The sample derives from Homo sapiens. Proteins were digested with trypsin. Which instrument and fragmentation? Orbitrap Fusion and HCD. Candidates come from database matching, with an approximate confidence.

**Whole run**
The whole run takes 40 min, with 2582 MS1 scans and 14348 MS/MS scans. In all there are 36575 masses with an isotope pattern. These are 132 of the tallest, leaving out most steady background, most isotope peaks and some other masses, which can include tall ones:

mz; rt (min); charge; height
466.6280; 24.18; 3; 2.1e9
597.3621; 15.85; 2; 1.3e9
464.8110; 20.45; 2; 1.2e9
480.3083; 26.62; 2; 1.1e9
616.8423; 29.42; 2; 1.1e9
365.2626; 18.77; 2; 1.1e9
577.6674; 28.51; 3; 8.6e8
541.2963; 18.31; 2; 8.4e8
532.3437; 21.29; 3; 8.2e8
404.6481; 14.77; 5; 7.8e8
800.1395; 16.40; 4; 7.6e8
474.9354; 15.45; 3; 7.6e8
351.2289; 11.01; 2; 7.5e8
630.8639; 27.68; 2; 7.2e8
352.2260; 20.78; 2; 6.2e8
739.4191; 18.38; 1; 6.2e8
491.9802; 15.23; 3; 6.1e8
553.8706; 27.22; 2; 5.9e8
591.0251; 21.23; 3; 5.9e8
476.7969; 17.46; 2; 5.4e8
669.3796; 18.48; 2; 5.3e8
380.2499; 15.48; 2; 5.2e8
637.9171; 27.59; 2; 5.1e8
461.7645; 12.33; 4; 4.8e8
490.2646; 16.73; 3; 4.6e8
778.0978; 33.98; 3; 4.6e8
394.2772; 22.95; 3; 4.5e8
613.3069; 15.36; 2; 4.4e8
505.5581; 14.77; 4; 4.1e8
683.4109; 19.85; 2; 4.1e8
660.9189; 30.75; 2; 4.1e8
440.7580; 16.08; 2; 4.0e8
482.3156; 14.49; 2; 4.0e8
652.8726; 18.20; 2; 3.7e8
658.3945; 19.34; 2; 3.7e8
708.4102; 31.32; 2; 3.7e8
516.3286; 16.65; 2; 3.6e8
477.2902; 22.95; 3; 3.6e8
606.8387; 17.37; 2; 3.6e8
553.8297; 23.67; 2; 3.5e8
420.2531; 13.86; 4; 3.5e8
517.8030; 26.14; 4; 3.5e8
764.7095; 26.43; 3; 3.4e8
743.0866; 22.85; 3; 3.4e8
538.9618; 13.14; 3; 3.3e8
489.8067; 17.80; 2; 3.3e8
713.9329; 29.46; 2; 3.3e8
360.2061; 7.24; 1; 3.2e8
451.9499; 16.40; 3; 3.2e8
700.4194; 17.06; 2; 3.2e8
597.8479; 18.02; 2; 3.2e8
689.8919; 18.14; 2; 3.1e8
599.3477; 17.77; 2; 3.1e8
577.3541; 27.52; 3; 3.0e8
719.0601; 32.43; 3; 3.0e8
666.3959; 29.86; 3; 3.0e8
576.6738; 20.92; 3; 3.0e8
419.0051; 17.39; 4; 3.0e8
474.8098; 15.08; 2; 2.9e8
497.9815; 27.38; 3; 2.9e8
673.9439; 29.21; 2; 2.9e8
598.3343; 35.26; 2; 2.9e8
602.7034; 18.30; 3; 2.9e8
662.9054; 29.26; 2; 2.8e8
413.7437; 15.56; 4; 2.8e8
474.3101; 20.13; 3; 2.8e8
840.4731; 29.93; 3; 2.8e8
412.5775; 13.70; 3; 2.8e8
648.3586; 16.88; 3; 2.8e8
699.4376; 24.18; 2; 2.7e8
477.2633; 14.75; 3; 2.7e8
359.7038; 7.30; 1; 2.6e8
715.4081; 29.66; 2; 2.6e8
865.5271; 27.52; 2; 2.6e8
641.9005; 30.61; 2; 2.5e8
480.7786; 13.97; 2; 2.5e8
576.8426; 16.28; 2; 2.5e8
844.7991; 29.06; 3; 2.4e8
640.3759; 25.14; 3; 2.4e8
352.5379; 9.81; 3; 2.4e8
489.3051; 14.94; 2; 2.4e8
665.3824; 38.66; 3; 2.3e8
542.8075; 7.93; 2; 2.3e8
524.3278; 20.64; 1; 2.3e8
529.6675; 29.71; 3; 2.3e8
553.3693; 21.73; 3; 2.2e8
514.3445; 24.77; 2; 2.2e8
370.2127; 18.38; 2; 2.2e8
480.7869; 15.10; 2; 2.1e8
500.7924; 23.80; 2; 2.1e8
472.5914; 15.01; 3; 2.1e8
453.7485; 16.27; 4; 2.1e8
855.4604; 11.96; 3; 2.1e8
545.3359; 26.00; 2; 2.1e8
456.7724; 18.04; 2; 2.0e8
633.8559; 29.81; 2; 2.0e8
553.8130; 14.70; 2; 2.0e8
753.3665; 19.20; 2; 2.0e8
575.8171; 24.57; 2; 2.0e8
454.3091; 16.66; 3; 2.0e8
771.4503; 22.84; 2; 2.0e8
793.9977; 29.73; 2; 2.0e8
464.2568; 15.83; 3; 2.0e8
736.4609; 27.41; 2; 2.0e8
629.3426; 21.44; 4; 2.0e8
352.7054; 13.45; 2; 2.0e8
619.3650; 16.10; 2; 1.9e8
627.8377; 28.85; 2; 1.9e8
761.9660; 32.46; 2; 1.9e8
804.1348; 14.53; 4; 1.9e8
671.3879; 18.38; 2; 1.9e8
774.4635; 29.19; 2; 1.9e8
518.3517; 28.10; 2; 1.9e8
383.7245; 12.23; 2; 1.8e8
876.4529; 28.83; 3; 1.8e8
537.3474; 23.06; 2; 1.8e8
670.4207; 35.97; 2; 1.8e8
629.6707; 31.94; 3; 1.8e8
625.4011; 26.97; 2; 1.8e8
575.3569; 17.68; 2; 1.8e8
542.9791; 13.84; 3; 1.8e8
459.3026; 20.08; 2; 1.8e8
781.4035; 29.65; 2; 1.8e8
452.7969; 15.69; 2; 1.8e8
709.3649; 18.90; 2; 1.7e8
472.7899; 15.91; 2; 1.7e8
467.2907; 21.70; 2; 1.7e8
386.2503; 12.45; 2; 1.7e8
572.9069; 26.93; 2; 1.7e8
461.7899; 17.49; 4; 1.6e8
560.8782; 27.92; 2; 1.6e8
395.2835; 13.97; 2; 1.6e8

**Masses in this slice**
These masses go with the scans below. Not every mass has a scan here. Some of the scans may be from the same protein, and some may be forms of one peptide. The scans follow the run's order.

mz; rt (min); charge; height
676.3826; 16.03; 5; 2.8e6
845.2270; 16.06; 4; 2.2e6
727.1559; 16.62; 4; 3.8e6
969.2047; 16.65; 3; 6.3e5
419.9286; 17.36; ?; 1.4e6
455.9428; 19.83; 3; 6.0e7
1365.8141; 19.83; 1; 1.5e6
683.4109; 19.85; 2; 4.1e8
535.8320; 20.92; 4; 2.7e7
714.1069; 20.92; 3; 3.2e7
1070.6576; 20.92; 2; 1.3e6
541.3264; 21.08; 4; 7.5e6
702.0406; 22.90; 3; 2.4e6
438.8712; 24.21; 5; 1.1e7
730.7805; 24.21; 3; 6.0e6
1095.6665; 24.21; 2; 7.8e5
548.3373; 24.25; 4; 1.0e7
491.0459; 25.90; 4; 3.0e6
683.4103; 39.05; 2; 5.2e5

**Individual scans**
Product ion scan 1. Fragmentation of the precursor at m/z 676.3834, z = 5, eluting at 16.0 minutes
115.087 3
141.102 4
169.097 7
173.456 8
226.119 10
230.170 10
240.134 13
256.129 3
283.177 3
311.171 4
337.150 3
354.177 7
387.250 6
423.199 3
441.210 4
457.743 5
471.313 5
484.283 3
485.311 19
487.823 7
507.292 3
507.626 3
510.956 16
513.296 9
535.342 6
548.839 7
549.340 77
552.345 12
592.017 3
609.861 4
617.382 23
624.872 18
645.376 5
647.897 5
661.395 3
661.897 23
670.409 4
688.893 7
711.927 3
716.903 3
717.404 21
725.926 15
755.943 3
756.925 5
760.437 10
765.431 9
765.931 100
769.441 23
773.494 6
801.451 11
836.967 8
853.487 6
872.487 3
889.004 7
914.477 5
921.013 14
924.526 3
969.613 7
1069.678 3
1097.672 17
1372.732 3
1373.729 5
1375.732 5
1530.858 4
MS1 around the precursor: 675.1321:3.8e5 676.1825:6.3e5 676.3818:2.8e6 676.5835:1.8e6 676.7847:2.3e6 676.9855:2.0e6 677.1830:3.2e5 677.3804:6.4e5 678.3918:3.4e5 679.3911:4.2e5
Sequence: [+229.1629]-DK[+229.1629]APVQPQQSPAAAPGGTDEK[+229.1629]PSGK[+229.1629] (confident)
From: 26S proteasome non-ATPase regulatory subunit 2 (PSMD2, Q13200)
Assigned peaks:
141.102,internal AP-CO
169.097,internal AP
226.119,internal QP
230.170,intact tag
240.134,internal PAA
256.129,internal SPA
311.171,internal PAAA
354.177,internal QPQ
387.250,b(3)(2+)
441.210,internal PQQS
485.311,b(5)(2+)
487.823,y(5)(2+)
510.956,y(11)(3+)
549.340,b(6)(2+)
552.345,y(6)(2+)
609.861,y(7)(2+)
617.382,y(4)
661.897,b(8)(2+)
688.893,y(9)(2+)
717.404,y(10)(2+)
725.926,b(9)(2+)
756.925,y(11)-H2O(2+)
760.437,b(10)-H2O(2+)
765.931,y(11)(2+)
769.441,b(10)(2+)
773.494,b(3)
801.451,y(12)(2+)
836.967,y(13)(2+)
853.487,b(12)(2+)
872.487,y(14)(2+)
889.004,b(13)(2+)
921.013,y(15)(2+)
924.526,b(14)(2+)
969.613,b(5)
1069.678,a(6)
1097.672,b(6)
1530.858,y(11)

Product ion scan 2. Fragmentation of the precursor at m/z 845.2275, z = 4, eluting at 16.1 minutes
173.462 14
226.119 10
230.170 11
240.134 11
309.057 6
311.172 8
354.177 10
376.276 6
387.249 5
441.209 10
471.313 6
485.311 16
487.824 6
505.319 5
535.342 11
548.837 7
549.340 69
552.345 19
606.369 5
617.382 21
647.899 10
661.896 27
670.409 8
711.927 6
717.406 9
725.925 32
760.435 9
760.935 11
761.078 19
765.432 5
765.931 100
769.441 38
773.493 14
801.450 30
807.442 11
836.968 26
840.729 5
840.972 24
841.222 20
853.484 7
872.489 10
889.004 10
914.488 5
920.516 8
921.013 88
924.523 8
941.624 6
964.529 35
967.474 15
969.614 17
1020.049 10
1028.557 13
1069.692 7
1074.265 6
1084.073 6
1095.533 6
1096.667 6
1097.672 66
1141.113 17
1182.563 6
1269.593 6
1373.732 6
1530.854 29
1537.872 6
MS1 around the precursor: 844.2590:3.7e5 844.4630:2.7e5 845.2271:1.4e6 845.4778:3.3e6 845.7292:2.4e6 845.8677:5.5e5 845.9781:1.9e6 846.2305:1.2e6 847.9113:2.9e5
The same neutral mass as scan 1, at another charge and at about the same time. Shared peaks include that scan's y(6)(2+), y(10)(2+), y(11), y(11)(2+), y(12)(2+), y(13)(2+), y(14)(2+) and y(15)(2+).
Sequence: [+229.1629]-DK[+229.1629]APVQPQQSPAAAPGGTDEK[+229.1629]PSGK[+229.1629] (confident)
From: 26S proteasome non-ATPase regulatory subunit 2 (PSMD2, Q13200)
Assigned peaks:
226.119,internal QP
230.170,intact tag
240.134,internal PAA
311.172,internal PAAA
354.177,internal QPQ
376.276,y(1)
387.249,b(3)(2+)
441.209,internal PQQS
485.311,b(5)(2+)
487.824,y(5)(2+)
549.340,b(6)(2+)
552.345,y(6)(2+)
617.382,y(4)
661.896,b(8)(2+)
717.406,y(10)(2+)
725.925,b(9)(2+)
760.435,b(10)-H2O(2+)
760.935,b(10)-NH3(2+)
761.078,y(19)(3+)
765.931,y(11)(2+)
769.441,b(10)(2+)
773.493,b(3)
801.450,y(12)(2+)
836.968,y(13)(2+)
840.729,precursor-H2O(4+)
840.972,precursor-NH3(4+)
841.222,precursor-NH3(4+) M+1
853.484,b(12)(2+)
872.489,y(14)(2+)
889.004,b(13)(2+)
921.013,y(15)(2+)
924.523,b(14)(2+)
941.624,a(5)
964.529,y(16)(2+)
969.614,b(5)
1020.049,y(17)-NH3(2+)
1028.557,y(17)(2+)
1084.073,y(18)-NH3(2+)
1097.672,b(6)
1141.113,y(19)(2+)
1530.854,y(11)
1537.872,b(10)

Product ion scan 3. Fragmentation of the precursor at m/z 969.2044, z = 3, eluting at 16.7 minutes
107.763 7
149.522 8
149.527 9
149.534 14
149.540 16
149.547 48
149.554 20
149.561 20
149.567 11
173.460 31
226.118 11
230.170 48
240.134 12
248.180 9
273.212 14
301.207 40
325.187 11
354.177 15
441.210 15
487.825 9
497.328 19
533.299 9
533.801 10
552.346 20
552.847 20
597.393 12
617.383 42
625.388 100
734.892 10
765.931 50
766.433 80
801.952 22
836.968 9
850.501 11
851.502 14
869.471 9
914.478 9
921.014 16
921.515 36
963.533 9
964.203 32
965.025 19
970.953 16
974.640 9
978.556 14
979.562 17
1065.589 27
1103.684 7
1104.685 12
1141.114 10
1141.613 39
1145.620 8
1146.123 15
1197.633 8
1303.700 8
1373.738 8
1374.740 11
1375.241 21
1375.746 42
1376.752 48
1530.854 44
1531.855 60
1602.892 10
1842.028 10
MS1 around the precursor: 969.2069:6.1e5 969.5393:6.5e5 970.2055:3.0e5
Relative to scan 1, the neutral mass is about 472.29 Da lighter. Recurring here: that scan's y(4), y(5)(2+), y(6)(2+), y(11), y(11)(2+), y(13)(2+) and y(15)(2+). Shifted by that mass: that scan's b(3) to 301.207 (b(1) here), b(5) to 497.328 (b(3) here), b(6) to 625.388 (b(4) here).
Sequence: [+229.1629]-APVQPQQSPAAAPGGTDEK[+229.1629]PSGK[+229.1629] (confident)
From: 26S proteasome non-ATPase regulatory subunit 2 (PSMD2, Q13200)
Assigned peaks:
226.118,internal APG
230.170,intact tag
240.134,internal PAA
273.212,a(1)
301.207,b(1)
325.187,internal PVQ
354.177,internal QPQ
441.210,internal PQQS
487.825,y(5)(2+)
497.328,b(3)
552.346,y(6)(2+)
552.847,y(6)(2+) M+1
597.393,a(4)
617.383,y(4)
625.388,b(4)
765.931,y(11)(2+)
766.433,y(11)(2+) M+1
836.968,y(13)(2+)
850.501,b(6)
921.014,y(15)(2+)
963.533,precursor-NH3(3+)
974.640,y(5)
978.556,b(7)
979.562,b(7) M+1
1065.589,b(8)
1103.684,y(6)
1141.114,y(19)(2+)
1145.620,b(9)-NH3
1375.746,b(12)
1376.752,b(12) M+1
1530.854,y(11)
1531.855,y(11) M+1

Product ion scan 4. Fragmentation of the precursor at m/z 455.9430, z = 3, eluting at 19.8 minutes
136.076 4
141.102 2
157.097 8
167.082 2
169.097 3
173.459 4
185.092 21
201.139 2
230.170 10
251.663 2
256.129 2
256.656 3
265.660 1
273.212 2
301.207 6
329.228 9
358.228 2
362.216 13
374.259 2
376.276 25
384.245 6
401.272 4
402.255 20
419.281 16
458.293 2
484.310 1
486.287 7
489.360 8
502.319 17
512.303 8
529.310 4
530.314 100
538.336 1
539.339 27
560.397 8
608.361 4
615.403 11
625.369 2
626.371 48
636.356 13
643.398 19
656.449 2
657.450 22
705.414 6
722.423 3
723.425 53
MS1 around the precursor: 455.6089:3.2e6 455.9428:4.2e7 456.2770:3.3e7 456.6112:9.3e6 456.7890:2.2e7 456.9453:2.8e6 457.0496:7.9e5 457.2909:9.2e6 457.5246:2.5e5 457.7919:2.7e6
Sequence: [+229.1629]-ATQIPSYK[+229.1629] (confident)
From: Prostatic acid phosphatase (ACP3, P15309)
Assigned peaks:
136.076,Imm-Y
157.097,internal PS-CO
167.082,internal PS-H2O
185.092,internal PS
230.170,intact tag
273.212,a(1)
301.207,b(1)
362.216,y(4)(2+)
374.259,a(2)
376.276,y(1)
384.245,b(2)-H2O
402.255,b(2)
502.319,a(3)
512.303,b(3)-H2O
530.314,b(3)
539.339,y(2)
608.361,y(3)-H2O
615.403,a(4)
626.371,y(3)
643.398,b(4)
705.414,y(4)-H2O
723.425,y(4)

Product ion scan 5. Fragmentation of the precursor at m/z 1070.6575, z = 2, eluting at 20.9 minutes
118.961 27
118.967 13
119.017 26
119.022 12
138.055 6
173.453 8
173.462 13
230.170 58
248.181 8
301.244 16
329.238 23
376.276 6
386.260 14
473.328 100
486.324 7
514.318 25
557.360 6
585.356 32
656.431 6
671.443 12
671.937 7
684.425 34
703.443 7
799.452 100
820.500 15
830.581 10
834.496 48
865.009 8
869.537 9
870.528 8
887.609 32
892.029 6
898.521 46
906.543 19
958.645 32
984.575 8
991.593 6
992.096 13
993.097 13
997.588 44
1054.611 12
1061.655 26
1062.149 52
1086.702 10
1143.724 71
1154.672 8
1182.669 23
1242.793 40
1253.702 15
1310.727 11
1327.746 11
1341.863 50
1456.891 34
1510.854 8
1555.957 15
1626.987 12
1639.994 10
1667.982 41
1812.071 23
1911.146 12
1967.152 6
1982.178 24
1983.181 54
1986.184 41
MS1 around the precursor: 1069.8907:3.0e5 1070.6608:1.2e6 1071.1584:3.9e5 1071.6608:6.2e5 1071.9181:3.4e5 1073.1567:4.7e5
Sequence: [+229.1629]-VGQAVDVVGQAGK[+229.1629]PK[+229.1629] (confident)
From: 26S proteasome non-ATPase regulatory subunit 2 (PSMD2, Q13200)
Assigned peaks:
230.170,intact tag
301.244,a(1)
329.238,b(1)
376.276,y(1)
386.260,b(2)
473.328,y(2)
486.324,a(3)
514.318,b(3)
557.360,a(4)
585.356,b(4)
656.431,a(5)
684.425,b(5)
799.452,b(6)
830.581,y(3)
834.496,b(13)(2+)
870.528,a(7)
887.609,y(4)
898.521,b(7)
906.543,y(14)(2+)
958.645,y(5)
997.588,b(8)
1054.611,b(9)
1061.655,precursor-H2O(2+)
1062.149,precursor-NH3(2+)
1086.702,y(6)
1143.724,y(7)
1154.672,a(10)
1182.669,b(10)
1242.793,y(8)
1253.702,b(11)
1310.727,b(12)
1341.863,y(9)
1456.891,y(10)
1555.957,y(11)
1626.987,y(12)
1639.994,a(13)
1667.982,b(13)
1812.071,y(14)

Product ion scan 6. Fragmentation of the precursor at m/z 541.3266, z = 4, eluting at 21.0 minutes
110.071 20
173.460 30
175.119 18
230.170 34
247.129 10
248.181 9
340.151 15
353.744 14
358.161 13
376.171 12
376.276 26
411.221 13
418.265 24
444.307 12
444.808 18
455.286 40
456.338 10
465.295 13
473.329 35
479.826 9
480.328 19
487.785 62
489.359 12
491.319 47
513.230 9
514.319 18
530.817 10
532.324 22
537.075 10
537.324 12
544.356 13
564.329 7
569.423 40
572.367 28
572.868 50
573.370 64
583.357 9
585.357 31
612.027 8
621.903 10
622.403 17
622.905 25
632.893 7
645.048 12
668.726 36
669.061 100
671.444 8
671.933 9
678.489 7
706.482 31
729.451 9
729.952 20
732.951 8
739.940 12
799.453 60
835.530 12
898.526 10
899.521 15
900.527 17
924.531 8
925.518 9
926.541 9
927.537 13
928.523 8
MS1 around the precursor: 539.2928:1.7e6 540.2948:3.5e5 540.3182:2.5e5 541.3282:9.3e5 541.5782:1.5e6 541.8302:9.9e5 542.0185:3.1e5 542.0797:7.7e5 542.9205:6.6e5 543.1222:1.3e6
Sequence: no peptide assigned

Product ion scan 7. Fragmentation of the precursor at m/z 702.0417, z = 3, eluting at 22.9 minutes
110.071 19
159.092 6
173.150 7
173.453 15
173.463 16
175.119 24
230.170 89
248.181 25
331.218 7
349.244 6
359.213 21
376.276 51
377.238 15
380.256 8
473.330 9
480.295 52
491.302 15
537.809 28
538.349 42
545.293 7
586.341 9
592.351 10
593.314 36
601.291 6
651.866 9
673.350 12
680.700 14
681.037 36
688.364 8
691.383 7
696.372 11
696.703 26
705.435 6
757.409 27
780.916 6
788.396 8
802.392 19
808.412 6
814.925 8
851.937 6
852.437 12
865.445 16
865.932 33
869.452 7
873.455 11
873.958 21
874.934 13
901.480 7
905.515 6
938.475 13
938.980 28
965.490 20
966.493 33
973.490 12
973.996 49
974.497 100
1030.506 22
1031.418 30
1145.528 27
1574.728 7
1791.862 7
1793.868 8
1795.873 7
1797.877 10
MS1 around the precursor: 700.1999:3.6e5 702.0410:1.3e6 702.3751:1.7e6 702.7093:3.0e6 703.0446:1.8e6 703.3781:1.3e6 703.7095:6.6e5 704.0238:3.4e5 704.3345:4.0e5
Sequence: [+229.1629]-EWQELDDAEK[+229.1629]VQR (confident)
From: 26S proteasome non-ATPase regulatory subunit 2 (PSMD2, Q13200)
Assigned peaks:
159.092,Imm-W
175.119,y(1)
230.170,intact tag
331.218,a(1)
359.213,b(1)
380.256,y(4)(2+)
480.295,y(6)(2+)
537.809,y(7)(2+)
545.293,b(2)
651.866,y(9)(2+)
673.350,b(3)
696.372,precursor-NH3(3+)
696.703,precursor-NH3(3+) M+1
802.392,b(4)
851.937,b(10)(2+)
852.437,b(10)(2+) M+1
873.455,y(12)(2+)
873.958,y(12)(2+) M+1
901.480,b(11)(2+)
1030.506,b(6)
1145.528,b(7)

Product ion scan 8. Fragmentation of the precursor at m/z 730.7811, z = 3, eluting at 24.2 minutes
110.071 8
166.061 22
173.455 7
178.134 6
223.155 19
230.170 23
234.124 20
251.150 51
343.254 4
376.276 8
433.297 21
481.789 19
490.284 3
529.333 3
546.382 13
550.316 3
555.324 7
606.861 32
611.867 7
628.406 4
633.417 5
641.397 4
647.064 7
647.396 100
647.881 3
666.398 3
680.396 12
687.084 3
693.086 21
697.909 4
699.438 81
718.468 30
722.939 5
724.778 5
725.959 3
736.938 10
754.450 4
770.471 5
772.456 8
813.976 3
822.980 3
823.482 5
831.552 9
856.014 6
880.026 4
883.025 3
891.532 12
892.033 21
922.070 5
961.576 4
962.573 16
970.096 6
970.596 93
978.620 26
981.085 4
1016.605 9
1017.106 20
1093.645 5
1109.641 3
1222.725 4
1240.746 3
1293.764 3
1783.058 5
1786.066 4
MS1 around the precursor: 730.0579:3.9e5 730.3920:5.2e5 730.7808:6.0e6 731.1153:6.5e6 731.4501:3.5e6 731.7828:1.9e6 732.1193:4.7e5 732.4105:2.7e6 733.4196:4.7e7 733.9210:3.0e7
Sequence: [+229.1629]-LHPYK[+229.1629]DFIATLGK[+229.1629] (confident)
From: Prostatic acid phosphatase (ACP3, P15309)
Assigned peaks:
110.071,Imm-H
230.170,intact tag
343.254,b(1)
376.276,y(1)
433.297,y(2)
546.382,y(3)
606.861,b(6)(2+)
680.396,b(7)(2+)
718.468,y(5)
724.778,precursor-H2O(3+)
725.959,y(9)(2+)
736.938,b(8)(2+)
772.456,b(9)(2+)
813.976,b(10)-H2O(2+)
822.980,b(10)(2+)
823.482,b(10)(2+) M+1
831.552,y(6)
856.014,y(11)(2+)
978.620,y(7)
1093.645,y(8)

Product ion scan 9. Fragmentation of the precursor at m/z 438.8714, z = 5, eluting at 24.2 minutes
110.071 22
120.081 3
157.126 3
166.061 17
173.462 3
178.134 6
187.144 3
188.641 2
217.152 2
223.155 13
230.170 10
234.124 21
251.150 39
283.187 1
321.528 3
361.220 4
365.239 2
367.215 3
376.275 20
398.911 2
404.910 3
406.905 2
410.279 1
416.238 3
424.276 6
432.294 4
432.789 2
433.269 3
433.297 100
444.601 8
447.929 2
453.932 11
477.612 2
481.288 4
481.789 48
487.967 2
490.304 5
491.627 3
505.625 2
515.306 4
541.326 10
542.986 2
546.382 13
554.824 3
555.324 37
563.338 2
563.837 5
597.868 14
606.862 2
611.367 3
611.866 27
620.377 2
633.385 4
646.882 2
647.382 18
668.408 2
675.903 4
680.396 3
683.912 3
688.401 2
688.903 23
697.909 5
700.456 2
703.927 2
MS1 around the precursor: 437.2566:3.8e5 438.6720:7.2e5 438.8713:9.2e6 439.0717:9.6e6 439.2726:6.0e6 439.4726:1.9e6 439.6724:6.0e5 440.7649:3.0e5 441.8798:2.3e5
The same neutral mass as scan 8, at another charge and at about the same time. Shared peaks include that scan's b(6)(2+), b(7)(2+), y(1), y(2) and y(3).
Sequence: [+229.1629]-LHPYK[+229.1629]DFIATLGK[+229.1629] (probable)
From: Prostatic acid phosphatase (ACP3, P15309)
Assigned peaks:
110.071,Imm-H
120.081,Imm-F
188.641,y(1)(2+)
217.152,y(2)(2+)
230.170,intact tag
376.275,y(1)
404.910,b(6)(3+)
433.297,y(2)
453.932,b(7)(3+)
491.627,b(8)(3+)
515.306,b(9)(3+)
546.382,y(3)
606.862,b(6)(2+)
680.396,b(7)(2+)
700.456,y(5)-H2O

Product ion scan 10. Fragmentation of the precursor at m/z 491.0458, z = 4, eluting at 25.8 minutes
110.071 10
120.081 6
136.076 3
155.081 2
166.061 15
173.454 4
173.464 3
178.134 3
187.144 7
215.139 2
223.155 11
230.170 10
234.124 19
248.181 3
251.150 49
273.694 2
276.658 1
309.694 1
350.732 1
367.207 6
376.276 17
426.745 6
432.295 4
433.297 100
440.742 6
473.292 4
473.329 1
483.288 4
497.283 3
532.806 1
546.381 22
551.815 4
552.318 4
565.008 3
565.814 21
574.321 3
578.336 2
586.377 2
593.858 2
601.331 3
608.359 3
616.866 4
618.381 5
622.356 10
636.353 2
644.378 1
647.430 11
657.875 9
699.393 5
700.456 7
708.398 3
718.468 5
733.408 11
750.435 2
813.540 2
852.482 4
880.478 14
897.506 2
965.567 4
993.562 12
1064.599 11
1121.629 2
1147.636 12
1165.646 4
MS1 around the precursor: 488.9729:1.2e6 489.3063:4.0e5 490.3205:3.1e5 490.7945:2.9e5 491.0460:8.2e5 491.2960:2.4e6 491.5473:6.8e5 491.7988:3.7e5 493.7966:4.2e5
Compared with scan 9, this peptide measures about 229.17 Da lighter. Recurring here: that scan's y(1), y(2) and y(3). Shifted by that mass, divided by the ion's charge: scan 9's b(7)(2+) to 565.814.
Sequence: LHPYK[+229.1629]DFIATLGK[+229.1629] (confident)
From: Prostatic acid phosphatase (ACP3, P15309)
Assigned peaks:
110.071,Imm-H
120.081,Imm-F
136.076,Imm-Y
187.144,internal TL-CO
215.139,internal TL
223.155,a(2)
230.170,intact tag
251.150,b(2)
273.694,y(3)(2+)
350.732,y(5)-H2O(2+)
376.276,y(1)
433.297,y(2)
473.292,internal K[+229.1629]D
546.381,y(3)
565.814,b(7)(2+)
618.381,internal PYK[+229.1629]
622.356,b(8)(2+)
636.353,internal YK[+229.1629]D
647.430,y(4)
657.875,b(9)(2+)
699.393,b(10)-H2O(2+)
700.456,y(5)-H2O
708.398,b(10)(2+)
718.468,y(5)
733.408,internal PYK[+229.1629]D
813.540,y(6)-H2O
880.478,internal PYK[+229.1629]DF
993.562,internal PYK[+229.1629]DFI

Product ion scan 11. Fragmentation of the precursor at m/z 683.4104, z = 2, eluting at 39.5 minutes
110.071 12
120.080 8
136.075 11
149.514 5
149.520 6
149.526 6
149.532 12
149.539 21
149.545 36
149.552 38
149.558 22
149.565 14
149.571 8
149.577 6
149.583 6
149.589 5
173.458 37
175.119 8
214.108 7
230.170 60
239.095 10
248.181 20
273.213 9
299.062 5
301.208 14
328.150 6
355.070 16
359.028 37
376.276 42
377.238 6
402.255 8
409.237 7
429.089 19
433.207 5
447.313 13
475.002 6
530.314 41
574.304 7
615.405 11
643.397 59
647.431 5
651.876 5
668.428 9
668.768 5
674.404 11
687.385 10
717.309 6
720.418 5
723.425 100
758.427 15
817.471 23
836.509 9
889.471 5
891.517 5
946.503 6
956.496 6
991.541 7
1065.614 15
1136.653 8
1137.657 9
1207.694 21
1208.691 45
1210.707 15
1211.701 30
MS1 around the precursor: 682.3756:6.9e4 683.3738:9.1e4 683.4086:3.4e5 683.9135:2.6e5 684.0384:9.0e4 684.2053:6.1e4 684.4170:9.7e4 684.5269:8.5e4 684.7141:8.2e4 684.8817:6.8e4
The same neutral mass as scan 4, at another charge, but 20 min later. The peaks in common include that scan's b(1), b(2), b(3), b(4), y(1) and y(4).
Sequence: [+229.1629]-ATQIPSYK[+229.1629] (confident)
From: Prostatic acid phosphatase (ACP3, P15309)
Assigned peaks:
136.075,Imm-Y
230.170,intact tag
273.213,a(1)
301.208,b(1)
376.276,y(1)
402.255,b(2)
530.314,b(3)
615.405,a(4)
643.397,b(4)
674.404,precursor-H2O(2+)
723.425,y(4)
836.509,y(5)
1065.614,y(7)

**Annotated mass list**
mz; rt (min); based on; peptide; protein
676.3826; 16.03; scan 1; [+229.1629]-DK[+229.1629]APVQPQQSPAAAPGGTDEK[+229.1629]PSGK[+229.1629]; PSMD2
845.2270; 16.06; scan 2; [+229.1629]-DK[+229.1629]APVQPQQSPAAAPGGTDEK[+229.1629]PSGK[+229.1629]; PSMD2
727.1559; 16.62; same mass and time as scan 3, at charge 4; [+229.1629]-APVQPQQSPAAAPGGTDEK[+229.1629]PSGK[+229.1629]; PSMD2
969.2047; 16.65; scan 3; [+229.1629]-APVQPQQSPAAAPGGTDEK[+229.1629]PSGK[+229.1629]; PSMD2
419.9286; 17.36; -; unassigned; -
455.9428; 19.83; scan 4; [+229.1629]-ATQIPSYK[+229.1629]; ACP3
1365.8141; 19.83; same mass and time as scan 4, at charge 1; [+229.1629]-ATQIPSYK[+229.1629]; ACP3
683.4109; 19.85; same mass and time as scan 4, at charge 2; [+229.1629]-ATQIPSYK[+229.1629]; ACP3
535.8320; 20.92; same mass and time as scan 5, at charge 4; [+229.1629]-VGQAVDVVGQAGK[+229.1629]PK[+229.1629]; PSMD2
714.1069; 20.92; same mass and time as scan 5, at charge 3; [+229.1629]-VGQAVDVVGQAGK[+229.1629]PK[+229.1629]; PSMD2
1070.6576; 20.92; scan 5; [+229.1629]-VGQAVDVVGQAGK[+229.1629]PK[+229.1629]; PSMD2
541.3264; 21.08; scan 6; unassigned; -
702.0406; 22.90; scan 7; [+229.1629]-EWQELDDAEK[+229.1629]VQR; PSMD2
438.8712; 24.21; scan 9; [+229.1629]-LHPYK[+229.1629]DFIATLGK[+229.1629]; ACP3
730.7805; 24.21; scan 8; [+229.1629]-LHPYK[+229.1629]DFIATLGK[+229.1629]; ACP3
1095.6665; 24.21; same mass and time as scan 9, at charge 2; [+229.1629]-LHPYK[+229.1629]DFIATLGK[+229.1629]; ACP3
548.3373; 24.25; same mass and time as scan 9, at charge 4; [+229.1629]-LHPYK[+229.1629]DFIATLGK[+229.1629]; ACP3
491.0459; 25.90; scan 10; LHPYK[+229.1629]DFIATLGK[+229.1629]; ACP3
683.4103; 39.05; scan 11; [+229.1629]-ATQIPSYK[+229.1629]; ACP3

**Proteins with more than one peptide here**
- Scans 1, 2, 3, 5 and 7: 4 peptides of 26S proteasome non-ATPase regulatory subunit 2 (PSMD2, Q13200). These scans cover residues 7-31, 169-181 and 846-860 of its 908 residues.
- Scans 4, 8, 9, 10 and 11: 2 peptides of Prostatic acid phosphatase (ACP3, P15309). These scans cover residues 181-193 and 274-281 of its 386 residues.